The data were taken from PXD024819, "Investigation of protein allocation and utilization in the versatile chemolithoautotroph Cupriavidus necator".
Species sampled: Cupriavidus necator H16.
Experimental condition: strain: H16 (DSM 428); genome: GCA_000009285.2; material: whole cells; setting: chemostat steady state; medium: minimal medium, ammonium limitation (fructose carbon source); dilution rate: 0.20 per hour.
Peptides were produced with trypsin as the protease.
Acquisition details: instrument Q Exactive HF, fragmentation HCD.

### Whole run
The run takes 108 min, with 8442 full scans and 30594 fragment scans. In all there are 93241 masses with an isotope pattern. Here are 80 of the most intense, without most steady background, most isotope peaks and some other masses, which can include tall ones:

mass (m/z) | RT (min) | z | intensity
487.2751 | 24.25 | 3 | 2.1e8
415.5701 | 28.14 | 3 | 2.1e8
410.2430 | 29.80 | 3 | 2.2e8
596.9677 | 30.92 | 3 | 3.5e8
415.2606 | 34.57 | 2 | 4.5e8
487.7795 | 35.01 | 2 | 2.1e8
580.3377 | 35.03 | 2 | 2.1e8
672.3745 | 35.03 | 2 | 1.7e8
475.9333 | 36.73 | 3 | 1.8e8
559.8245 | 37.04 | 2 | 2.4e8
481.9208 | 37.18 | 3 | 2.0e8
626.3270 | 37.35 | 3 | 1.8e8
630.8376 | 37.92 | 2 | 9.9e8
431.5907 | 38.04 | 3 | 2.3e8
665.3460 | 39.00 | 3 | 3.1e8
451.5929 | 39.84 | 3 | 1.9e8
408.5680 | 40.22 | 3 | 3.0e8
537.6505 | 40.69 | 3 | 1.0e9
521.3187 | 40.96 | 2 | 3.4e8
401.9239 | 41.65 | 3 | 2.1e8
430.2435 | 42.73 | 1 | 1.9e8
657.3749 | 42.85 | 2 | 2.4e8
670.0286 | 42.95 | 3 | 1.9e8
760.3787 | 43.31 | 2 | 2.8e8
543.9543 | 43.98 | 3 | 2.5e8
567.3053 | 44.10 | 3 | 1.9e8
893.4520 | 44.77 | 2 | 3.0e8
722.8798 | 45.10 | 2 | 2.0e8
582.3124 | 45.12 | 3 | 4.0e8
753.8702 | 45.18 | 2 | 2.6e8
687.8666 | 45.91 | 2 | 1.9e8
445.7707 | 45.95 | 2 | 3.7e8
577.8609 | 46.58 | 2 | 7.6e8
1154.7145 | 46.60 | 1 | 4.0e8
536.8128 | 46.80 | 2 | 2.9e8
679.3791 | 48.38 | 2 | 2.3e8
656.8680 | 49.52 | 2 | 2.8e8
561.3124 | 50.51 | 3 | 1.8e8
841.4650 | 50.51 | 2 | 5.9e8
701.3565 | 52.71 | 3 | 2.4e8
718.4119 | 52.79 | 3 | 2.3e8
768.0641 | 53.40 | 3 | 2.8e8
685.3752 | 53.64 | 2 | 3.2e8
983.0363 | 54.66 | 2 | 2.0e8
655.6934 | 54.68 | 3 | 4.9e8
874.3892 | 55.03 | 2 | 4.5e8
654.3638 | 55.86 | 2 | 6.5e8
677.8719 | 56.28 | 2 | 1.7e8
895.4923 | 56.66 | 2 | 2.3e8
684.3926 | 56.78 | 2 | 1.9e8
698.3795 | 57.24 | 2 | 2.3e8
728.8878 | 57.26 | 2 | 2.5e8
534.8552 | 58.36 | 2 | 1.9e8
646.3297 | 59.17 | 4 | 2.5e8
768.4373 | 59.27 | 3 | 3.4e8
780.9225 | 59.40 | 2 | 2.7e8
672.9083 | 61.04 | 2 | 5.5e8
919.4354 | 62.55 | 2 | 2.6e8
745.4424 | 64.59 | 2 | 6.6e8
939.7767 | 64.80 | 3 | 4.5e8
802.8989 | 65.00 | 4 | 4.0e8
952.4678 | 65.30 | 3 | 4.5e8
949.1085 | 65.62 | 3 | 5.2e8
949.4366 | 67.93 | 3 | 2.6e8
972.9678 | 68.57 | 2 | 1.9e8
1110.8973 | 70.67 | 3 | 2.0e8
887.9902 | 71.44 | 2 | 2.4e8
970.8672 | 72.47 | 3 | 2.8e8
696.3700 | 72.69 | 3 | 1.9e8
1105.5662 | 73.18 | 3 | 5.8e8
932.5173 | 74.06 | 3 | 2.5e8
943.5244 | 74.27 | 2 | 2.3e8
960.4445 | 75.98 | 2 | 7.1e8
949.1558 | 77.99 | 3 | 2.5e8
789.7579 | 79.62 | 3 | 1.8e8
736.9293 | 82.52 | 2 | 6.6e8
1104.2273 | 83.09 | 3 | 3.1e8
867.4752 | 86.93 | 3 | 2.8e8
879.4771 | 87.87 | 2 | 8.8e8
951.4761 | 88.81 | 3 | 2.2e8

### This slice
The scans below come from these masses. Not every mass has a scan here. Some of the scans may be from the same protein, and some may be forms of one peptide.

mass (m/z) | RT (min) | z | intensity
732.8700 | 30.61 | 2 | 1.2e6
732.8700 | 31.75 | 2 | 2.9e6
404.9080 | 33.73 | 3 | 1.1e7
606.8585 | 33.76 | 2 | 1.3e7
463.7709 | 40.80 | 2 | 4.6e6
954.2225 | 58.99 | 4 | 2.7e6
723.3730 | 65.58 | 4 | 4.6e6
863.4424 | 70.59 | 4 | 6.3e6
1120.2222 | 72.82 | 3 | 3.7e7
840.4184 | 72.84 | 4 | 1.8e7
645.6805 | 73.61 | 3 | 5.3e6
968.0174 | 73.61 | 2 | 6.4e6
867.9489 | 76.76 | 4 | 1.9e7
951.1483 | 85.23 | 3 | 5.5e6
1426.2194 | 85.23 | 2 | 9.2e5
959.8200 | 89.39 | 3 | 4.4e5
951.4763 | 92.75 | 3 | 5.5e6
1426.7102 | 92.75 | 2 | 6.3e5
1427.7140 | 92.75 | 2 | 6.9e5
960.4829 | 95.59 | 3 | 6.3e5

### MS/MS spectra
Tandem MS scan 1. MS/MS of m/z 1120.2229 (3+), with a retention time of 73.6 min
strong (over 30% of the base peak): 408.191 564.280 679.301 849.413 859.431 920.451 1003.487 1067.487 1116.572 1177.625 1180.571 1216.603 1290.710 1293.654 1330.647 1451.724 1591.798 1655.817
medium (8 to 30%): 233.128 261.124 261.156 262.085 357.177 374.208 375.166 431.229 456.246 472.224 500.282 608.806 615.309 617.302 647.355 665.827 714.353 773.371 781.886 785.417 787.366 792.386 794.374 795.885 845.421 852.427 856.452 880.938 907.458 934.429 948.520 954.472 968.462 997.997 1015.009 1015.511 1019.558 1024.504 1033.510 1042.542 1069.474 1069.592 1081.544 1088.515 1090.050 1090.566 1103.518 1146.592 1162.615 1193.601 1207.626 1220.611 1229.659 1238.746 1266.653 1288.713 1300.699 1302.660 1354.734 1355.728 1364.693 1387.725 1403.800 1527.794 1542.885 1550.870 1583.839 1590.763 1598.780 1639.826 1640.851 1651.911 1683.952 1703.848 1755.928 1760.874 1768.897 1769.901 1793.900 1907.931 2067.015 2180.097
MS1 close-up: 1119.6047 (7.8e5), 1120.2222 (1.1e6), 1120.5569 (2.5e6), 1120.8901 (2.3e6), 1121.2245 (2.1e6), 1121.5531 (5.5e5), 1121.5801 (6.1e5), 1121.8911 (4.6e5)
Likeliest peptide: IETRFPDPLM[Oxidation]NPYLGFSALLMAGLDGVM[Dioxidation]NK
Confidence: 40%
Other contenders: IETRFPDPLM[Oxidation]NPYLGFSALLM[Dioxidation]AGLDGVMNK - 40%
The doubt is over which residue is modified.
Source protein: Glutamine synthetase (glnA1, Q0K990), if the peptide is right
Peak labels (top candidate): 261.156 is y2, 1067.487 is y10, 1180.571 is y11, 1293.654 is y12, 1364.693 is y13, 1451.724 is y14, 1598.780 is y15, 1655.817 is y16, 1768.897 is y17, 1015.009 is y19²⁺, 500.282 is b4, 647.355 is b5, 859.431 is b7, 1216.603 is b10, 608.806 is b10²⁺, 1330.647 is b11, 665.827 is b11²⁺, 714.353 is b12²⁺, 1590.763 is b13, 795.885 is b13²⁺, 1703.848 is b14, 852.427 is b14²⁺, 1760.874 is b15, 880.938 is b15²⁺, 1907.931 is b16, 954.472 is b16²⁺, 997.997 is b17²⁺, 1033.510 is b18²⁺, 1090.050 is b19²⁺, 1146.592 is b20²⁺, 1266.653 is b11-CH4SO, 787.366 is b13-NH3²⁺, 1024.504 is b18-H2O²⁺, 1081.544 is b19-NH3²⁺, 1302.660 is a11, 233.128 is internal PY-CO, 261.124 is internal PY, 262.085 is internal M[Oxidation]N, 357.177 is internal AGLD, 374.208 is internal PYL, 375.166 is internal NPY, 431.229 is internal PYLG, 472.224 is internal PLM[Oxidation]N, 1015.511 is y19²⁺ M+1, 1769.901 is y17 M+1

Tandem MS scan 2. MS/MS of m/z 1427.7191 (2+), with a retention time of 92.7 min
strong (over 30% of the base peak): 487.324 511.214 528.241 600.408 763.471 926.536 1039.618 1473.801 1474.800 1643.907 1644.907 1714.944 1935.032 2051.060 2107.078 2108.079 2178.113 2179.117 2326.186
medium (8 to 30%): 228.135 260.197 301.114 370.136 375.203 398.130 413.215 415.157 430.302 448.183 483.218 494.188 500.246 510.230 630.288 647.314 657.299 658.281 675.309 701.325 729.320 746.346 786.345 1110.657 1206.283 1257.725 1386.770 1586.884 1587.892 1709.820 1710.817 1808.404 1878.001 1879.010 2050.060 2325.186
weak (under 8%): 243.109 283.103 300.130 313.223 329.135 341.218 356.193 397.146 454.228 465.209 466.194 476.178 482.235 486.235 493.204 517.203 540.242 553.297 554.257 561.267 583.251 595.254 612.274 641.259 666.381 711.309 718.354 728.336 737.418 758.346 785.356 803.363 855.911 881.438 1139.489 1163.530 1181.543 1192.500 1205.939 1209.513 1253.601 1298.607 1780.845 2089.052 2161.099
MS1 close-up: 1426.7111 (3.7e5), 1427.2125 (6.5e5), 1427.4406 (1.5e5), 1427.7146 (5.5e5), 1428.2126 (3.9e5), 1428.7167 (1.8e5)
Likeliest peptide: DGQNLFAGN[Deamidated]GYAGLSEFALYYIGGIIK at M+2
Confidence: 90%
Other contenders: -
Source protein: Glutamine synthetase (glnA1, Q0K990)
Peak labels: 260.197 is y2, 430.302 is y4, 487.324 is y5, 600.408 is y6, 763.471 is y7, 926.536 is y8, 1039.618 is y9, 1110.657 is y10, 1257.725 is y11, 1386.770 is y12, 1473.801 is y13, 1586.884 is y14, 1643.907 is y15, 1714.944 is y16, 1878.001 is y17, 1935.032 is y18, 2050.060 is y19, 2107.078 is y20, 2178.113 is y21, 2325.186 is y22, 301.114 is b3, 415.157 is b4, 528.241 is b5, 675.309 is b6, 746.346 is b7, 803.363 is b8, 1209.513 is b12, 2089.052 is y20-H2O, 2161.099 is y21-NH3, 283.103 is b3-H2O, 397.146 is b4-H2O, 398.130 is b4-NH3, 510.230 is b5-H2O, 511.214 is b5-NH3, 657.299 is b6-H2O, 658.281 is b6-NH3, 728.336 is b7-H2O, 729.320 is b7-NH3, 785.356 is b8-H2O, 786.345 is b8-NH3, 1192.500 is b12-NH3, 500.246 is a5, 647.314 is a6, 718.354 is a7, 228.135 is internal NL, 243.109 is internal QN, 300.130 is internal GQN, 341.218 is internal IGGI, 356.193 is internal QNL, 375.203 is internal NLF, 413.215 is internal GQNL, 1474.800 is y13 M+1, 1587.892 is y14 M+1, 1644.907 is y15 M+1, 1879.010 is y17 M+1, 2051.060 is y19 M+1, 2108.079 is y20 M+1, 2179.117 is y21 M+1, 2326.186 is y22 M+1

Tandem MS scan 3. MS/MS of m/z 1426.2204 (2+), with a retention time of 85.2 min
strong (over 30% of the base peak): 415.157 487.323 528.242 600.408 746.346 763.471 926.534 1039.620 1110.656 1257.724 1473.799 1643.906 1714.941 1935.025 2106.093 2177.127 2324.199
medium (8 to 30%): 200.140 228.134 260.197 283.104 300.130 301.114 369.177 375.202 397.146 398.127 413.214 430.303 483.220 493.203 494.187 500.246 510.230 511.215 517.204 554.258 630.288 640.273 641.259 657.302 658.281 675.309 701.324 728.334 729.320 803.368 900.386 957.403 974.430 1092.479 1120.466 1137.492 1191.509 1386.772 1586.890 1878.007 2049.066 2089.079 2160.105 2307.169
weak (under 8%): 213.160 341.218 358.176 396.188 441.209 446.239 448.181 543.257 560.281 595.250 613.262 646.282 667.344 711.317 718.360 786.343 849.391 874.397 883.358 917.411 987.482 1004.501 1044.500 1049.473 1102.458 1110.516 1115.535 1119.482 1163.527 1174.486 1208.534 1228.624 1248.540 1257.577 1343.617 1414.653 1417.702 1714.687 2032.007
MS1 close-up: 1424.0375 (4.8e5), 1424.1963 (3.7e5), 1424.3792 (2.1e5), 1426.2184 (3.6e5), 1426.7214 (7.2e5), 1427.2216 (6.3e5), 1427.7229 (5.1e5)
Likeliest peptide: DGQNLFAGNGYAGLSEFALYYIGGIIK
Confidence: 99%
Other contenders: -
Source protein: Glutamine synthetase (glnA1, Q0K990)
Peak labels: 260.197 is y2, 430.303 is y4, 487.323 is y5, 600.408 is y6, 763.471 is y7, 926.534 is y8, 1039.620 is y9, 1110.656 is y10, 1257.724 is y11, 1386.772 is y12, 1473.799 is y13, 1586.890 is y14, 1643.906 is y15, 1714.941 is y16, 1878.007 is y17, 1935.025 is y18, 2049.066 is y19, 2106.093 is y20, 2177.127 is y21, 2324.199 is y22, 301.114 is b3, 415.157 is b4, 528.242 is b5, 675.309 is b6, 746.346 is b7, 803.368 is b8, 917.411 is b9, 974.430 is b10, 1137.492 is b11, 1208.534 is b12, 2089.079 is y20-NH3, 2160.105 is y21-NH3, 2307.169 is y22-NH3, 283.104 is b3-H2O, 397.146 is b4-H2O, 398.127 is b4-NH3, 510.230 is b5-H2O, 511.215 is b5-NH3, 657.302 is b6-H2O, 658.281 is b6-NH3, 728.334 is b7-H2O, 729.320 is b7-NH3, 786.343 is b8-NH3, 900.386 is b9-NH3, 957.403 is b10-NH3, 1119.482 is b11-H2O, 1120.466 is b11-NH3, 1191.509 is b12-NH3, 500.246 is a5, 1417.702 is parent-NH3²⁺, 200.140 is internal NL-CO, 228.134 is internal NL, 300.130 is internal GQN, 341.218 is internal IGGI, 375.202 is internal NLF, 413.214 is internal GQNL, 446.239 is internal NLFA

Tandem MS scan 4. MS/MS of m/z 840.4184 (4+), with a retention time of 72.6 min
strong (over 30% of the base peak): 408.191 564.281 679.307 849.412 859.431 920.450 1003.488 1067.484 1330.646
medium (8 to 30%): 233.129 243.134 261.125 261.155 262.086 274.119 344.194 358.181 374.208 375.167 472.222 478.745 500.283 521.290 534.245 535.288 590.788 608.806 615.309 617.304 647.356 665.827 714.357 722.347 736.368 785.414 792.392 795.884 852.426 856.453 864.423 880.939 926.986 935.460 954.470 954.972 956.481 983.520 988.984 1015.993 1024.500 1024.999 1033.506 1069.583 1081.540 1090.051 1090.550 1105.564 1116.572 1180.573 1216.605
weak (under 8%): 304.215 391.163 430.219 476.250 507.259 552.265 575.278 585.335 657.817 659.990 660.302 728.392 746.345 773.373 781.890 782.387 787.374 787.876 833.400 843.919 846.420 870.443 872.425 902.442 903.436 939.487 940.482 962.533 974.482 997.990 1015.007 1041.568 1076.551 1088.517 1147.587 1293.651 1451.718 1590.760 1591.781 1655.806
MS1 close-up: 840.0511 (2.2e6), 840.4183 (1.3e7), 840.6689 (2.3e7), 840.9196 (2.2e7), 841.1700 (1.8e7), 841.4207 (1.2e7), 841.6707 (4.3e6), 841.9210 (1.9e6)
Likeliest peptide: IETRFPDPLM[Oxidation]NPYLGFSALLM[Dioxidation]AGLDGVMNK
Confidence: 55%
Other contenders: IETRFPDPLM[Oxidation]NPYLGFSALLMAGLDGVM[Dioxidation]NK - 25%
The doubt is over which residue is modified.
Source protein: Glutamine synthetase (glnA1, Q0K990), if the peptide is right
Peak labels (top candidate): 261.155 is y2, 1067.484 is y10, 534.245 is y10²⁺, 1180.573 is y11, 590.788 is y11²⁺, 1293.651 is y12, 1451.718 is y14, 1655.806 is y16, 1015.007 is y19²⁺, 243.134 is b2, 500.283 is b4, 647.356 is b5, 859.431 is b7, 430.219 is b7²⁺, 956.481 is b8, 478.745 is b8²⁺, 535.288 is b9²⁺, 1216.605 is b10, 608.806 is b10²⁺, 1330.646 is b11, 665.827 is b11²⁺, 714.357 is b12²⁺, 1590.760 is b13, 795.884 is b13²⁺, 852.426 is b14²⁺, 880.939 is b15²⁺, 954.470 is b16²⁺, 997.990 is b17²⁺, 1033.506 is b18²⁺, 1090.051 is b19²⁺, 375.167 is y3-NH3, 787.374 is b13-NH3²⁺, 843.919 is b14-NH3²⁺, 872.425 is b15-NH3²⁺, 988.984 is b17-H2O²⁺, 1024.500 is b18-H2O²⁺, 1024.999 is b18-NH3²⁺, 1081.540 is b19-NH3²⁺, 261.125 is internal LM[Oxidation], 262.086 is internal M[Oxidation]N, 358.181 is internal PLM[Oxidation], 374.208 is internal PYL, 472.222 is internal PLM[Oxidation]N, 787.876 is b13-NH3²⁺ M+1, 954.972 is b16²⁺ M+1, 1090.550 is b19²⁺ M+1

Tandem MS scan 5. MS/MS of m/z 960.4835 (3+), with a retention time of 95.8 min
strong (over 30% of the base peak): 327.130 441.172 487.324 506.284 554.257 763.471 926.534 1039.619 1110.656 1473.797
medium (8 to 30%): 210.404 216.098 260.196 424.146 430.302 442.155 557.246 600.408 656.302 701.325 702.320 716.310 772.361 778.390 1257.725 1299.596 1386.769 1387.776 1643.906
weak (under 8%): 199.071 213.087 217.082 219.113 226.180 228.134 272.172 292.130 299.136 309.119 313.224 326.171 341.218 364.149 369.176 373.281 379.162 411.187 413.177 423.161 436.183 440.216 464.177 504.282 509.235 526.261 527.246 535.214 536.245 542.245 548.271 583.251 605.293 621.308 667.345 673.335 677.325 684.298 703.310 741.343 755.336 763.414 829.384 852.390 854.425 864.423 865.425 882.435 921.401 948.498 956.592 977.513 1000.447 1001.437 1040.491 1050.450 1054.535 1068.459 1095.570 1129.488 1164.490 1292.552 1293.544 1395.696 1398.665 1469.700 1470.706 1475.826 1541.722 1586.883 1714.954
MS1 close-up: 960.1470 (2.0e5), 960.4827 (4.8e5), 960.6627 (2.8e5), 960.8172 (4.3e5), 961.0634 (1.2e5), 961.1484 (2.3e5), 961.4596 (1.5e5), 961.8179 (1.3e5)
Likeliest peptide: [Formyl]-DGQNLFAGNGYAGLSEFALYYIGGIIK
Confidence: 40%
Other contenders: -
Source protein: Glutamine synthetase (glnA1, Q0K990), if the peptide is right
Peak labels: 260.196 is y2, 373.281 is y3, 430.302 is y4, 487.324 is y5, 600.408 is y6, 763.471 is y7, 926.534 is y8, 1039.619 is y9, 1110.656 is y10, 1257.725 is y11, 1386.769 is y12, 1473.797 is y13, 1586.883 is y14, 1643.906 is y15, 1714.954 is y16, 703.310 is b6, 1293.544 is b13, 228.134 is internal IGG, 292.130 is internal GYA, 341.218 is internal IGGI, 364.149 is internal SEF, 440.216 is internal LYY, 1387.776 is y12 M+1

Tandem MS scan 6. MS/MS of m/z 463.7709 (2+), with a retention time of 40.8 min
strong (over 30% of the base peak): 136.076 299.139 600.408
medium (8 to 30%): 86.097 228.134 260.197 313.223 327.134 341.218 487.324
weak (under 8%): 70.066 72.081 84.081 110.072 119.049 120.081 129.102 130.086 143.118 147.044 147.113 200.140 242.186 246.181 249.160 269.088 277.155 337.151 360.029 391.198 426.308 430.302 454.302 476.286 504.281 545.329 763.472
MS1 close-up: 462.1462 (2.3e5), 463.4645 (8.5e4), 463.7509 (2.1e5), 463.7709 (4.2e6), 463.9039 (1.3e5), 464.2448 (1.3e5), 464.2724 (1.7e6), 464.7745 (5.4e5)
Compared with scan 3, this peptide measures about 1924.90 Da lighter. Recurring here: scan 3's y2, y4, y5, y6 and y7.
Likeliest peptide: YYIGGIIK
Confidence: 99%
Other contenders: -
Source protein: Glutamine synthetase (glnA1, Q0K990)
Peak labels: 147.113 is y1, 260.197 is y2, 430.302 is y4, 487.324 is y5, 600.408 is y6, 763.472 is y7, 327.134 is b2, 129.102 is y1-H2O, 130.086 is y1-NH3, 242.186 is y2-H2O, 299.139 is a2, 228.134 is internal IGG, 249.160 is internal YI-CO, 277.155 is internal YI, 341.218 is internal IGGI, 391.198 is internal YIGG, 84.081 is imm. K-NH3, 86.097 is imm. L/I, 136.076 is imm. Y

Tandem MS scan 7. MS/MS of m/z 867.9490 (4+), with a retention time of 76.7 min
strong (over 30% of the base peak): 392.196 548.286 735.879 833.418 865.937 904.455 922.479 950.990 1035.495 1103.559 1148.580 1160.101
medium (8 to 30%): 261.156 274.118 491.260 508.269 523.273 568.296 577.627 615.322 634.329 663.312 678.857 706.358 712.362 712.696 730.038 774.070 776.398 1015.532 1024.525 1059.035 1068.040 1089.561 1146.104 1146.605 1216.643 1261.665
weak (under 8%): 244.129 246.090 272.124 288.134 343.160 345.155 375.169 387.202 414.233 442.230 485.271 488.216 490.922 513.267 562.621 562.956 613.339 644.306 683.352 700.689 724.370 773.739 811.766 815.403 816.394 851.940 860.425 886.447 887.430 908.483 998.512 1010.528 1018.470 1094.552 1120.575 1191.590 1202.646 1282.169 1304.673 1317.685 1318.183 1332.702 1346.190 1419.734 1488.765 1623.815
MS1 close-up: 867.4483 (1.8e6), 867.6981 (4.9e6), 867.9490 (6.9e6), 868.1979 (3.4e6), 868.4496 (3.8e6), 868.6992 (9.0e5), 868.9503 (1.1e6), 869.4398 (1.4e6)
Likeliest peptide: RIETRFPDPLMNPYLGFSALLMAGLDGVMNK at M+2
Confidence: 99%
Other contenders: -
Source protein: Glutamine synthetase (glnA1, Q0K990)
Peak labels: 261.156 is y2, 392.196 is y3, 491.260 is y4, 548.286 is y5, 663.312 is y6, 776.398 is y7, 833.418 is y8, 904.455 is y9, 1035.495 is y10, 1148.580 is y11, 1261.665 is y12, 1332.702 is y13, 1419.734 is y14, 1623.815 is y16, 1015.532 is b8, 508.269 is b8²⁺, 613.339 is b10²⁺, 678.857 is b11²⁺, 735.879 is b12²⁺, 490.922 is b12³⁺, 523.273 is b13³⁺, 865.937 is b14²⁺, 577.627 is b14³⁺, 922.479 is b15²⁺, 615.322 is b15³⁺, 950.990 is b16²⁺, 634.329 is b16³⁺, 1024.525 is b17²⁺, 683.352 is b17³⁺, 1068.040 is b18²⁺, 712.362 is b18³⁺, 1103.559 is b19²⁺, 1160.101 is b20²⁺, 773.739 is b20³⁺, 1216.643 is b21²⁺, 1282.169 is b22²⁺, 1317.685 is b23²⁺, 1346.190 is b24²⁺, 1488.765 is b27²⁺, 244.129 is y2-NH3, 375.169 is y3-NH3, 815.403 is y8-H2O, 816.394 is y8-NH3, 886.447 is y9-H2O, 887.430 is y9-NH3, 1018.470 is y10-NH3, 998.512 is b8-NH3, 1059.035 is b18-H2O²⁺, 246.090 is internal MN, 272.124 is internal DGV, 343.160 is internal GLDG, 712.696 is b18³⁺ M+1, 774.070 is b20³⁺ M+1, 1318.183 is b23²⁺ M+1

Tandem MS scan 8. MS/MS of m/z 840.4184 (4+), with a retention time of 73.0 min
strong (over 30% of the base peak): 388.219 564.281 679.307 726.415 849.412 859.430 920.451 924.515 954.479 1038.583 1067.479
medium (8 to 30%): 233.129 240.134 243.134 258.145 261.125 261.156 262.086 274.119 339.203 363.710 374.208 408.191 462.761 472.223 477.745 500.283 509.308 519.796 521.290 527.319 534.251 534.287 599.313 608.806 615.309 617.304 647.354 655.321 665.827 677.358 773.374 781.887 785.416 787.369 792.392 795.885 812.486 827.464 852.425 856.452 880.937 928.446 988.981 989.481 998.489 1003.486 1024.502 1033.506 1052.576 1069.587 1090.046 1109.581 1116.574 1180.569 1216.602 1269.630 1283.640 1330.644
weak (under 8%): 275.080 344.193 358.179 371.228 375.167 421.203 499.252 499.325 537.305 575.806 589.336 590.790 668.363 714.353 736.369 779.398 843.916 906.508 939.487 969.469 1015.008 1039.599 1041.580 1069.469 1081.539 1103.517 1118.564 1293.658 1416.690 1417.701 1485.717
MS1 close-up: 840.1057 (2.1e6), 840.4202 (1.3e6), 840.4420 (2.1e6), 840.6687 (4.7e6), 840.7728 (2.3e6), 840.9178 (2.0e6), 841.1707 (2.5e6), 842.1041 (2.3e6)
Likeliest peptide: IETRFPDPLM[Oxidation]NPYLGFSALLM[Dioxidation]AGLDGVMNK
Confidence: 50%
Other contenders: IETRFPDPLM[Oxidation]NPYLGFSALLMAGLDGVM[Dioxidation]NK - 30%
The doubt is over which residue is modified.
Source protein: Glutamine synthetase (glnA1, Q0K990)
Peak labels (top candidate): 261.156 is y2, 1067.479 is y10, 534.251 is y10²⁺, 1180.569 is y11, 590.790 is y11²⁺, 1293.658 is y12, 1015.008 is y19²⁺, 243.134 is b2, 500.283 is b4, 647.354 is b5, 859.430 is b7, 1216.602 is b10, 608.806 is b10²⁺, 1330.644 is b11, 665.827 is b11²⁺, 714.353 is b12²⁺, 795.885 is b13²⁺, 852.425 is b14²⁺, 880.937 is b15²⁺, 954.479 is b16²⁺, 1033.506 is b18²⁺, 1090.046 is b19²⁺, 375.167 is y3-NH3, 787.369 is b13-NH3²⁺, 843.916 is b14-NH3²⁺, 988.981 is b17-H2O²⁺, 989.481 is b17-NH3²⁺, 1024.502 is b18-H2O²⁺, 1081.539 is b19-NH3²⁺, 358.179 is internal PLM[Oxidation], 374.208 is internal PYL, 472.223 is internal PLM[Oxidation]N

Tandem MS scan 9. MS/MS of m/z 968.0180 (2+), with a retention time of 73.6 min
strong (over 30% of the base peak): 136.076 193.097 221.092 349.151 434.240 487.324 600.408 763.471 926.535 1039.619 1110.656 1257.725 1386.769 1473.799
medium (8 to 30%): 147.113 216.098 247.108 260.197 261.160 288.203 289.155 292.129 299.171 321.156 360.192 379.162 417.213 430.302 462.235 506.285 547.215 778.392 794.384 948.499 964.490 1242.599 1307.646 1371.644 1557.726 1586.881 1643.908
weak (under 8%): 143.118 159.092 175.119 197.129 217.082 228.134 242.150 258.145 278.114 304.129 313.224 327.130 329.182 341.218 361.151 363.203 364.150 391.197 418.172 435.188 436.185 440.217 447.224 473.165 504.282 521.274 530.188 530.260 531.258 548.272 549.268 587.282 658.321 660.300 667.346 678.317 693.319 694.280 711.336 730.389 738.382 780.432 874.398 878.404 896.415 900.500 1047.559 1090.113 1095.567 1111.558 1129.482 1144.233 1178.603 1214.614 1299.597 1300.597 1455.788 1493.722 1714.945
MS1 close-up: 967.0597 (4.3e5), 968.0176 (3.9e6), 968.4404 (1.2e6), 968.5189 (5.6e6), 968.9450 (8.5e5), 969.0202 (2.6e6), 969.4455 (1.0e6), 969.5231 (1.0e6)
Against scan 3, the neutral mass is about 916.40 Da lighter. The peaks in common include scan 3's y9, y10, y11, y12, y13, y14, y15 and y16. Moved by the same mass: scan 3's b11 to 221.092 (b2 here), b12 to 292.129 (b3 here).
Likeliest peptide: GYAGLSEFALYYIGGIIK
Confidence: 99%
Other contenders: -
Source protein: Glutamine synthetase (glnA1, Q0K990)
Peak labels: 147.113 is y1, 260.197 is y2, 430.302 is y4, 487.324 is y5, 600.408 is y6, 763.471 is y7, 926.535 is y8, 1039.619 is y9, 1110.656 is y10, 1257.725 is y11, 1386.769 is y12, 1473.799 is y13, 1586.881 is y14, 1643.908 is y15, 1714.945 is y16, 221.092 is b2, 292.129 is b3, 349.151 is b4, 462.235 is b5, 549.268 is b6, 896.415 is b9, 1455.788 is y13-H2O, 531.258 is b6-H2O, 660.300 is b7-H2O, 878.404 is b9-H2O, 193.097 is a2, 321.156 is a4, 434.240 is a5, 521.274 is a6, 217.082 is internal SE, 228.134 is internal IGG, 242.150 is internal AGL, 258.145 is internal GLS, 329.182 is internal AGLS, 341.218 is internal IGGI, 364.150 is internal SEF, 391.197 is internal YIGG, 435.188 is internal SEFA, 440.217 is internal LYY, 136.076 is imm. Y

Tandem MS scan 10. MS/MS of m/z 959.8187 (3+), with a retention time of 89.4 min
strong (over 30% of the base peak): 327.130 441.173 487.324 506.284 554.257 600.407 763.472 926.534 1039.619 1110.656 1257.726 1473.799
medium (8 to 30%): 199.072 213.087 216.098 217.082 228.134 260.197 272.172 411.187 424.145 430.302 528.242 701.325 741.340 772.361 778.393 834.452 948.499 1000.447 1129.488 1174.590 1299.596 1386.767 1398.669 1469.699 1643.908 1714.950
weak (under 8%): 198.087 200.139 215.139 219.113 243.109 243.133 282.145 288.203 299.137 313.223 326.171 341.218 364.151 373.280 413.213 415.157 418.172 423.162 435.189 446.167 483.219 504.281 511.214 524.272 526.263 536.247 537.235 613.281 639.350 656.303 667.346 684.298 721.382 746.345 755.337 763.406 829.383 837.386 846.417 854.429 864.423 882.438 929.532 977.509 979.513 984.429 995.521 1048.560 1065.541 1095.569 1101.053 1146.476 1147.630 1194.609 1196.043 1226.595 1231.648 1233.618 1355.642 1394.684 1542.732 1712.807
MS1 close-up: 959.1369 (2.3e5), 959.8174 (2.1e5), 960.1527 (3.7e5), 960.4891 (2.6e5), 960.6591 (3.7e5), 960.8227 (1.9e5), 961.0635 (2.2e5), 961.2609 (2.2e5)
Compared with scan 3, the neutral mass is about 26.01 Da heavier. Recurring here: that scan's y8, y9, y10, y11, y12, y13, y15 and y16. Shifted by that mass: scan 3's b3 to 327.130, b4 to 441.173, b5 to 554.257, b6 to 701.325, b7 to 772.361.
Likeliest peptide: [Delta:H(2)C(2)]-DGQNLFAGNGYAGLSEFALYYIGGIIK
Confidence: 80%
Other contenders: -
Source protein: Glutamine synthetase (glnA1, Q0K990), if the peptide is right
Peak labels: 260.197 is y2, 373.280 is y3, 430.302 is y4, 487.324 is y5, 600.407 is y6, 763.472 is y7, 926.534 is y8, 1039.619 is y9, 1110.656 is y10, 1257.726 is y11, 1386.767 is y12, 1473.799 is y13, 1643.908 is y15, 1714.950 is y16, 199.072 is b2, 327.130 is b3, 441.173 is b4, 554.257 is b5, 701.325 is b6, 772.361 is b7, 829.383 is b8, 1000.447 is b10, 423.162 is b4-H2O, 424.145 is b4-NH3, 536.247 is b5-H2O, 537.235 is b5-NH3, 684.298 is b6-NH3, 755.337 is b7-NH3, 1146.476 is b11-NH3, 299.137 is a3, 526.263 is a5, 200.139 is internal NL-CO, 217.082 is internal SE, 219.113 is internal FA, 228.134 is internal NL, 243.109 is internal QN, 341.218 is internal IGGI, 364.151 is internal SEF, 413.213 is internal GQNL, 435.189 is internal SEFA

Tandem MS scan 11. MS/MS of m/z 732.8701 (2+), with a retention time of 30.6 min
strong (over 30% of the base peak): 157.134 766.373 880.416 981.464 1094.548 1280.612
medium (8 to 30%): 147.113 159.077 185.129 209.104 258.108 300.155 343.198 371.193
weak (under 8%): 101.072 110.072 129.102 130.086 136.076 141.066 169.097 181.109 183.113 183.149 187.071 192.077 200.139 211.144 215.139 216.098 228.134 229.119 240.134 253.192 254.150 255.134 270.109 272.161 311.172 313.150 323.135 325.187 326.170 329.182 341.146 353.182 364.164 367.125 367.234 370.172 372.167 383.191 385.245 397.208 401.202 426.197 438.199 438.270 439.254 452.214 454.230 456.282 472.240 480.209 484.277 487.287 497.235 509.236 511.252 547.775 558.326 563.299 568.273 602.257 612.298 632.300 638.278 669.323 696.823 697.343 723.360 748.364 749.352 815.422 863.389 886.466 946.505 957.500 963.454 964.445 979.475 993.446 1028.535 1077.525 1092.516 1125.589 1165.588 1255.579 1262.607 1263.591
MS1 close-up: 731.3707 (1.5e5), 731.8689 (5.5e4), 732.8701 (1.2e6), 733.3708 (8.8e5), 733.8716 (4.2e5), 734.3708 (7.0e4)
Likeliest peptide: ALN[Deamidated]AITNPGTNSYK
Confidence: 99%
Other contenders: -
Source protein: Glutamine synthetase (glnA1, Q0K990)
Peak labels: 147.113 is y1, 397.208 is y3, 511.252 is y4, 612.298 is y5, 669.323 is y6, 766.373 is y7, 880.416 is y8, 981.464 is y9, 1094.548 is y10, 547.775 is y10²⁺, 1165.588 is y11, 1280.612 is y12, 185.129 is b2, 300.155 is b3, 371.193 is b4, 484.277 is b5, 129.102 is y1-H2O, 130.086 is y1-NH3, 748.364 is y7-H2O, 749.352 is y7-NH3, 863.389 is y8-NH3, 963.454 is y9-H2O, 964.445 is y9-NH3, 1077.525 is y10-NH3, 1262.607 is y12-H2O, 1263.591 is y12-NH3, 632.300 is y12-NH3²⁺, 353.182 is b4-H2O, 157.134 is a2, 272.161 is a3, 343.198 is a4, 456.282 is a5, 141.066 is internal GT-H2O, 159.077 is internal GT, 187.071 is internal N[Deamidated]A, 215.139 is internal IT, 216.098 is internal TN, 229.119 is internal LN[Deamidated], 311.172 is internal ITN-H2O, 313.150 is internal TNP, 329.182 is internal ITN, 370.172 is internal TNPG, 401.202 is internal N[Deamidated]AIT, 136.076 is imm. Y

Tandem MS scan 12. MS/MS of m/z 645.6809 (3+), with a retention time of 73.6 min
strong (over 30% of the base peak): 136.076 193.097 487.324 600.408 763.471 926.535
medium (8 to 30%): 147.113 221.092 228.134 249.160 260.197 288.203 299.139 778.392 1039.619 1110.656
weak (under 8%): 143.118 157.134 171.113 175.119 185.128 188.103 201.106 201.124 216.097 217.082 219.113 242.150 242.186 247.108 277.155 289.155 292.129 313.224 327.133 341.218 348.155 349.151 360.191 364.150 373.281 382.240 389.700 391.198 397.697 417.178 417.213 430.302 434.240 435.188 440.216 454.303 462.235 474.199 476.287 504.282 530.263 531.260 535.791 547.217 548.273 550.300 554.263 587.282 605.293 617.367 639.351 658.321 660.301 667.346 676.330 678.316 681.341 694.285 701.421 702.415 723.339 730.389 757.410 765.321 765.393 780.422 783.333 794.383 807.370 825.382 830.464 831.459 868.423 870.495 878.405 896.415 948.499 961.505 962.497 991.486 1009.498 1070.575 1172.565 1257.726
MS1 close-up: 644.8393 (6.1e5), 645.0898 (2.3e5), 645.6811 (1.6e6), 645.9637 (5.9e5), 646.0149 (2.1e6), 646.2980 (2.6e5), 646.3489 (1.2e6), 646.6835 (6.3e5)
Same neutral mass as scan 9, at another charge and at about the same time. Recurring here: that scan's y4, y5, y6, y7, y8, y9, y10 and y11.
Likeliest peptide: GYAGLSEFALYYIGGIIK
Confidence: 99%
Other contenders: -
Source protein: Glutamine synthetase (glnA1, Q0K990)
Peak labels: 147.113 is y1, 260.197 is y2, 373.281 is y3, 430.302 is y4, 487.324 is y5, 600.408 is y6, 763.471 is y7, 382.240 is y7²⁺, 926.535 is y8, 1039.619 is y9, 1110.656 is y10, 1257.726 is y11, 221.092 is b2, 292.129 is b3, 349.151 is b4, 462.235 is b5, 678.316 is b7, 825.382 is b8, 896.415 is b9, 1009.498 is b10, 1172.565 is b11, 242.186 is y2-H2O, 531.260 is b6-H2O, 660.301 is b7-H2O, 807.370 is b8-H2O, 878.405 is b9-H2O, 991.486 is b10-H2O, 193.097 is a2, 434.240 is a5, 868.423 is a9, 143.118 is internal GL-CO, 157.134 is internal AL-CO, 171.113 is internal GL, 185.128 is internal AL, 201.124 is internal LS, 217.082 is internal SE, 219.113 is internal FA, 228.134 is internal IGG, 242.150 is internal AGL, 249.160 is internal LY-CO, 277.155 is internal LY, 299.139 is internal YY-CO, 327.133 is internal YY, 341.218 is internal IGGI, 348.155 is internal EFA, 364.150 is internal SEF, 391.198 is internal YIGG, 435.188 is internal SEFA, 440.216 is internal LYY, 136.076 is imm. Y

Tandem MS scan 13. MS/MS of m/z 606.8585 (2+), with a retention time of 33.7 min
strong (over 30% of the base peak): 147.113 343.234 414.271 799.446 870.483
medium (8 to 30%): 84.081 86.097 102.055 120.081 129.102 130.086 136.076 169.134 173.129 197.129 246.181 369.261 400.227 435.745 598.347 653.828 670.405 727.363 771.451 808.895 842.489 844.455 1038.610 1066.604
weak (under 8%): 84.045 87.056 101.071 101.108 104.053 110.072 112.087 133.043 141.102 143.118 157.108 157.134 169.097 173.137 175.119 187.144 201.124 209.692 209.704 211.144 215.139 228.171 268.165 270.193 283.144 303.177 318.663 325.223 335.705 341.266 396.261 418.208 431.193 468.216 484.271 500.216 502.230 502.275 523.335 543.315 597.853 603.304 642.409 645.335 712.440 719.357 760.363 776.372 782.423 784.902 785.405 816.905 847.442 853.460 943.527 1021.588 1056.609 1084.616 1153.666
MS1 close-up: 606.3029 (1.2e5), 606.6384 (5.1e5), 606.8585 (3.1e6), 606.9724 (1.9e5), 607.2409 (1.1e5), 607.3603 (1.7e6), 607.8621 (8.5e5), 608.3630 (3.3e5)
Likeliest peptide: RLVPGFEAPVK
Confidence: 99%
Other contenders: -
Source protein: Glutamine synthetase (glnA1, Q0K990)
Peak labels: 147.113 is y1, 246.181 is y2, 343.234 is y3, 414.271 is y4, 543.315 is y5, 844.455 is y8, 943.527 is y9, 1056.609 is y10, 270.193 is b2, 369.261 is b3, 523.335 is b5, 670.405 is b6, 335.705 is b6²⁺, 799.446 is b7, 400.227 is b7²⁺, 870.483 is b8, 435.745 is b8²⁺, 484.271 is b9²⁺, 1066.604 is b10, 129.102 is y1-H2O, 130.086 is y1-NH3, 228.171 is y2-H2O, 325.223 is y3-H2O, 396.261 is y4-H2O, 782.423 is b7-NH3, 853.460 is b8-NH3, 341.266 is a3, 642.409 is a6, 771.451 is a7, 842.489 is a8, 1038.610 is a10, 597.853 is parent-H2O²⁺, 598.347 is parent-NH3²⁺, 141.102 is internal AP-CO, 169.097 is internal AP, 169.134 is internal VP-CO, 197.129 is internal VP, 268.165 is internal APV, 431.193 is internal PGFE, 502.230 is internal PGFEA, 84.045 is imm. E-H2O, 84.081 is imm. K-NH3, 86.097 is imm. L/I, 101.108 is imm. K, 102.055 is imm. E, 112.087 is imm. R-NH3, 120.081 is imm. F

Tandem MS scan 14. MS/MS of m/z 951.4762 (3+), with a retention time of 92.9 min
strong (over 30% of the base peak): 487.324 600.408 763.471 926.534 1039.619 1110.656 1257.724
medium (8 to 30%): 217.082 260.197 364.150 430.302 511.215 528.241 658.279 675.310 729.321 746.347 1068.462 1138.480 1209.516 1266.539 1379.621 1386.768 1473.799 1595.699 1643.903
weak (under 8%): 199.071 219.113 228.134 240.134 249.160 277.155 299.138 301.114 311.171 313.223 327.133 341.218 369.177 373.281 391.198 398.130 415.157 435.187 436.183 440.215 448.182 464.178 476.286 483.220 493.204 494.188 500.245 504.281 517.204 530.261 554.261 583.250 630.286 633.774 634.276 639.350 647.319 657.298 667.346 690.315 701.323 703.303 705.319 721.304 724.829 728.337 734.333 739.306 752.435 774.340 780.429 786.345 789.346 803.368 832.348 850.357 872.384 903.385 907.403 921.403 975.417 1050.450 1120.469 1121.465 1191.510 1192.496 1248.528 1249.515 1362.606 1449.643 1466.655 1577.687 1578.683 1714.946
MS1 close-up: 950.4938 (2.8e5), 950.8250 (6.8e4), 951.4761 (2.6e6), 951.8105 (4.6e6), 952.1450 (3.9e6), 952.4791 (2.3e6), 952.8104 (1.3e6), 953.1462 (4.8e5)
Against scan 3, the neutral mass is about 0.98 Da heavier. Shared peaks include scan 3's y8, y9, y10, y11, y12, y13, y15 and y16. Moved by the same mass: scan 3's b10 to 975.417, b11 to 1138.480, b12 to 1209.516.
Likeliest peptide: DGQNLFAGN[Deamidated]GYAGLSEFALYYIGGIIK
Confidence: 95%
Other contenders: -
Source protein: Glutamine synthetase (glnA1, Q0K990)
Peak labels: 260.197 is y2, 373.281 is y3, 430.302 is y4, 487.324 is y5, 600.408 is y6, 763.471 is y7, 926.534 is y8, 1039.619 is y9, 1110.656 is y10, 1257.724 is y11, 1386.768 is y12, 1473.799 is y13, 1643.903 is y15, 1714.946 is y16, 301.114 is b3, 415.157 is b4, 528.241 is b5, 675.310 is b6, 746.347 is b7, 803.368 is b8, 975.417 is b10, 1138.480 is b11, 1209.516 is b12, 1266.539 is b13, 1379.621 is b14, 1466.655 is b15, 1595.699 is b16, 398.130 is b4-NH3, 511.215 is b5-NH3, 657.298 is b6-H2O, 658.279 is b6-NH3, 728.337 is b7-H2O, 729.321 is b7-NH3, 786.345 is b8-NH3, 1120.469 is b11-H2O, 1191.510 is b12-H2O, 1192.496 is b12-NH3, 1248.528 is b13-H2O, 1249.515 is b13-NH3, 1362.606 is b14-NH3, 1577.687 is b16-H2O, 1578.683 is b16-NH3, 500.245 is a5, 647.319 is a6, 199.071 is internal SE-H2O, 217.082 is internal SE, 219.113 is internal FA, 228.134 is internal NL, 249.160 is internal LY-CO, 277.155 is internal LY, 299.138 is internal YY-CO, 327.133 is internal YY, 341.218 is internal IGGI, 364.150 is internal SEF, 391.198 is internal YIGG, 435.187 is internal SEFA, 440.215 is internal LYY

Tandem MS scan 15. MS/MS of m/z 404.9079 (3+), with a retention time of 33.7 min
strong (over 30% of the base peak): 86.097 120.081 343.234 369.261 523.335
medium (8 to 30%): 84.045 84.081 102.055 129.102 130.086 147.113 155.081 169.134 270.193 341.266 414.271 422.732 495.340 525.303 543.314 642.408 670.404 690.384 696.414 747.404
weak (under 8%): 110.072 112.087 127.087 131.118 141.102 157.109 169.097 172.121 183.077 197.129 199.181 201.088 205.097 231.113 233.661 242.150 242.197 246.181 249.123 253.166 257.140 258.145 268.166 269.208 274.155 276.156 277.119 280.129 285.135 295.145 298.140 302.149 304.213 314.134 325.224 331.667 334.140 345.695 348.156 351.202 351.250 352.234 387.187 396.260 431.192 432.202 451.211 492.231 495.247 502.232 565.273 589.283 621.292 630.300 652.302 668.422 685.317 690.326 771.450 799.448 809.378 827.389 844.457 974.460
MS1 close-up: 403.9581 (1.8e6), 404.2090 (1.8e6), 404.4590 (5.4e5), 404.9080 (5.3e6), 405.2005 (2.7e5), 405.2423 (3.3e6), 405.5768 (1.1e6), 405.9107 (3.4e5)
The same neutral mass as scan 13, in a different charge state and at about the same time. Recurring here: that scan's b6, b7, y1, y2, y3, y4, y5 and y8.
Likeliest peptide: RLVPGFEAPVK
Confidence: 99%
Other contenders: -
Source protein: Glutamine synthetase (glnA1, Q0K990)
Peak labels: 147.113 is y1, 246.181 is y2, 343.234 is y3, 172.121 is y3²⁺, 414.271 is y4, 543.314 is y5, 690.384 is y6, 345.695 is y6²⁺, 747.404 is y7, 844.457 is y8, 422.732 is y8²⁺, 270.193 is b2, 369.261 is b3, 233.661 is b4²⁺, 523.335 is b5, 670.404 is b6, 799.448 is b7, 129.102 is y1-H2O, 130.086 is y1-NH3, 325.224 is y3-H2O, 396.260 is y4-H2O, 525.303 is y5-H2O, 253.166 is b2-NH3, 127.087 is b2-NH3²⁺, 351.250 is b3-H2O, 352.234 is b3-NH3, 242.197 is a2, 341.266 is a3, 495.340 is a5, 642.408 is a6, 771.450 is a7, 141.102 is internal AP-CO, 155.081 is internal PG, 169.097 is internal AP, 169.134 is internal VP-CO, 183.077 is internal EA-H2O, 197.129 is internal VP, 201.088 is internal EA, 205.097 is internal GF, 249.123 is internal FE-CO, 268.166 is internal APV, 277.119 is internal FE, 280.129 is internal EAP-H2O, 298.140 is internal EAP, 302.149 is internal PGF, 334.140 is internal GFE, 348.156 is internal FEA, 431.192 is internal PGFE, 502.232 is internal PGFEA, 84.045 is imm. E-H2O, 84.081 is imm. K-NH3, 86.097 is imm. L/I, 102.055 is imm. E, 112.087 is imm. R-NH3, 120.081 is imm. F
Looks chimeric with: LLQFHFHTPSEEK (4+, m/z 403.96): 276.156 is y2, 492.231 is y4, 589.283 is y5, 690.326 is y6, 827.389 is y7, 974.460 is y8

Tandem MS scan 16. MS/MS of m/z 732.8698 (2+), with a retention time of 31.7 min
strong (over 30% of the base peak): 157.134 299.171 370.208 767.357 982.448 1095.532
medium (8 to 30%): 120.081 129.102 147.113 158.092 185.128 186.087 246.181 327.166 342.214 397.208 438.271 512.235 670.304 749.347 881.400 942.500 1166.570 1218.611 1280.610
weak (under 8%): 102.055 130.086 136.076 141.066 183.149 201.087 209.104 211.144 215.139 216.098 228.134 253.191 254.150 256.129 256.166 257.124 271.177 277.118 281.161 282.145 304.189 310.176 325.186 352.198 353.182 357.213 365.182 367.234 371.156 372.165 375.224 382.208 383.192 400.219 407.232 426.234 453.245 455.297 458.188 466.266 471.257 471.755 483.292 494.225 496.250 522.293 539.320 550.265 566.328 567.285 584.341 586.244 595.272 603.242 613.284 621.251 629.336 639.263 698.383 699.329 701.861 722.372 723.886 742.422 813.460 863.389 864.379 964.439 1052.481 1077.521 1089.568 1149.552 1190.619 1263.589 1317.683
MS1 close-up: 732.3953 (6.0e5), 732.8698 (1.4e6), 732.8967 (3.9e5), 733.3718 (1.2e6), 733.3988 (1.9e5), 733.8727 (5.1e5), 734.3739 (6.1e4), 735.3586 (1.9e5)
Same precursor as scan 11. A modification may sit on another residue here, which would move the fragments between the two sites. The peaks in common include that scan's b2, y1, y3 and y12.
Likeliest peptide: ALNAITNPGTN[Deamidated]SYK
Confidence: 99%
Other contenders: -
Source protein: Glutamine synthetase (glnA1, Q0K990)
Peak labels: 147.113 is y1, 310.176 is y2, 397.208 is y3, 512.235 is y4, 613.284 is y5, 670.304 is y6, 767.357 is y7, 881.400 is y8, 982.448 is y9, 1095.532 is y10, 1166.570 is y11, 1280.610 is y12, 185.128 is b2, 299.171 is b3, 370.208 is b4, 483.292 is b5, 584.341 is b6, 698.383 is b7, 129.102 is y1-H2O, 130.086 is y1-NH3, 494.225 is y4-H2O, 595.272 is y5-H2O, 749.347 is y7-H2O, 863.389 is y8-H2O, 864.379 is y8-NH3, 964.439 is y9-H2O, 1077.521 is y10-H2O, 1149.552 is y11-NH3, 1263.589 is y12-NH3, 281.161 is b3-H2O, 282.145 is b3-NH3, 352.198 is b4-H2O, 353.182 is b4-NH3, 466.266 is b5-NH3, 566.328 is b6-H2O, 157.134 is a2, 271.177 is a3, 342.214 is a4, 455.297 is a5, 158.092 is internal NA-CO, 186.087 is internal NA, 215.139 is internal IT, 216.098 is internal TN, 228.134 is internal LN, 256.129 is internal PGT, 371.156 is internal PGTN[Deamidated], 400.219 is internal NAIT, 426.234 is internal ITNP, 458.188 is internal PGTN[Deamidated]S, 621.251 is internal PGTN[Deamidated]SY, 136.076 is imm. Y

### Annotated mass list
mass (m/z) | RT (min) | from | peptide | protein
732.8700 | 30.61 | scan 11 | ALN[Deamidated]AITNPGTNSYK | glnA1
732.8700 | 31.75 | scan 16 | ALNAITNPGTN[Deamidated]SYK | glnA1
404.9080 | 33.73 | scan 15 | RLVPGFEAPVK | glnA1
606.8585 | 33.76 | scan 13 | RLVPGFEAPVK | glnA1
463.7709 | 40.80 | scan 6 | YYIGGIIK | glnA1
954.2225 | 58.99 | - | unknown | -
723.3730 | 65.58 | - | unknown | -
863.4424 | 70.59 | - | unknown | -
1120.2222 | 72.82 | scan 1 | IETRFPDPLM[Oxidation]NPYLGFSALLMAGLDGVM[Dioxidation]NK (only a guess) | glnA1, if the peptide is right
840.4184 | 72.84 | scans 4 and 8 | IETRFPDPLM[Oxidation]NPYLGFSALLM[Dioxidation]AGLDGVMNK (uncertain) | glnA1, if the peptide is right
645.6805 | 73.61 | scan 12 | GYAGLSEFALYYIGGIIK | glnA1
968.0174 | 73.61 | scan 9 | GYAGLSEFALYYIGGIIK | glnA1
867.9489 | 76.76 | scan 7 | RIETRFPDPLMNPYLGFSALLMAGLDGVMNK at M+2 | glnA1
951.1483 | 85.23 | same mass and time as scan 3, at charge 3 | DGQNLFAGNGYAGLSEFALYYIGGIIK | glnA1
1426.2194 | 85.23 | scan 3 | DGQNLFAGNGYAGLSEFALYYIGGIIK | glnA1
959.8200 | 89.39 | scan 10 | [Delta:H(2)C(2)]-DGQNLFAGNGYAGLSEFALYYIGGIIK (uncertain) | glnA1, if the peptide is right
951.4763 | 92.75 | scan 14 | DGQNLFAGN[Deamidated]GYAGLSEFALYYIGGIIK | glnA1
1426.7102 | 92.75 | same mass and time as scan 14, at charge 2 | DGQNLFAGN[Deamidated]GYAGLSEFALYYIGGIIK | glnA1
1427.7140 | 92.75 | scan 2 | DGQNLFAGN[Deamidated]GYAGLSEFALYYIGGIIK at M+2 | glnA1
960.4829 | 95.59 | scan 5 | [Formyl]-DGQNLFAGNGYAGLSEFALYYIGGIIK (only a guess) | glnA1, if the peptide is right

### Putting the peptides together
- Scans 2, 3, 6, 7, 8, 9, 11, 12, 13, 14, 15 and 16: 7 peptides of Glutamine synthetase (glnA1, Q0K990). These scans cover residues 280-306, 310-334 and 358-388 of its 471 residues. Scans 1, 4, 5 and 10 may belong here too.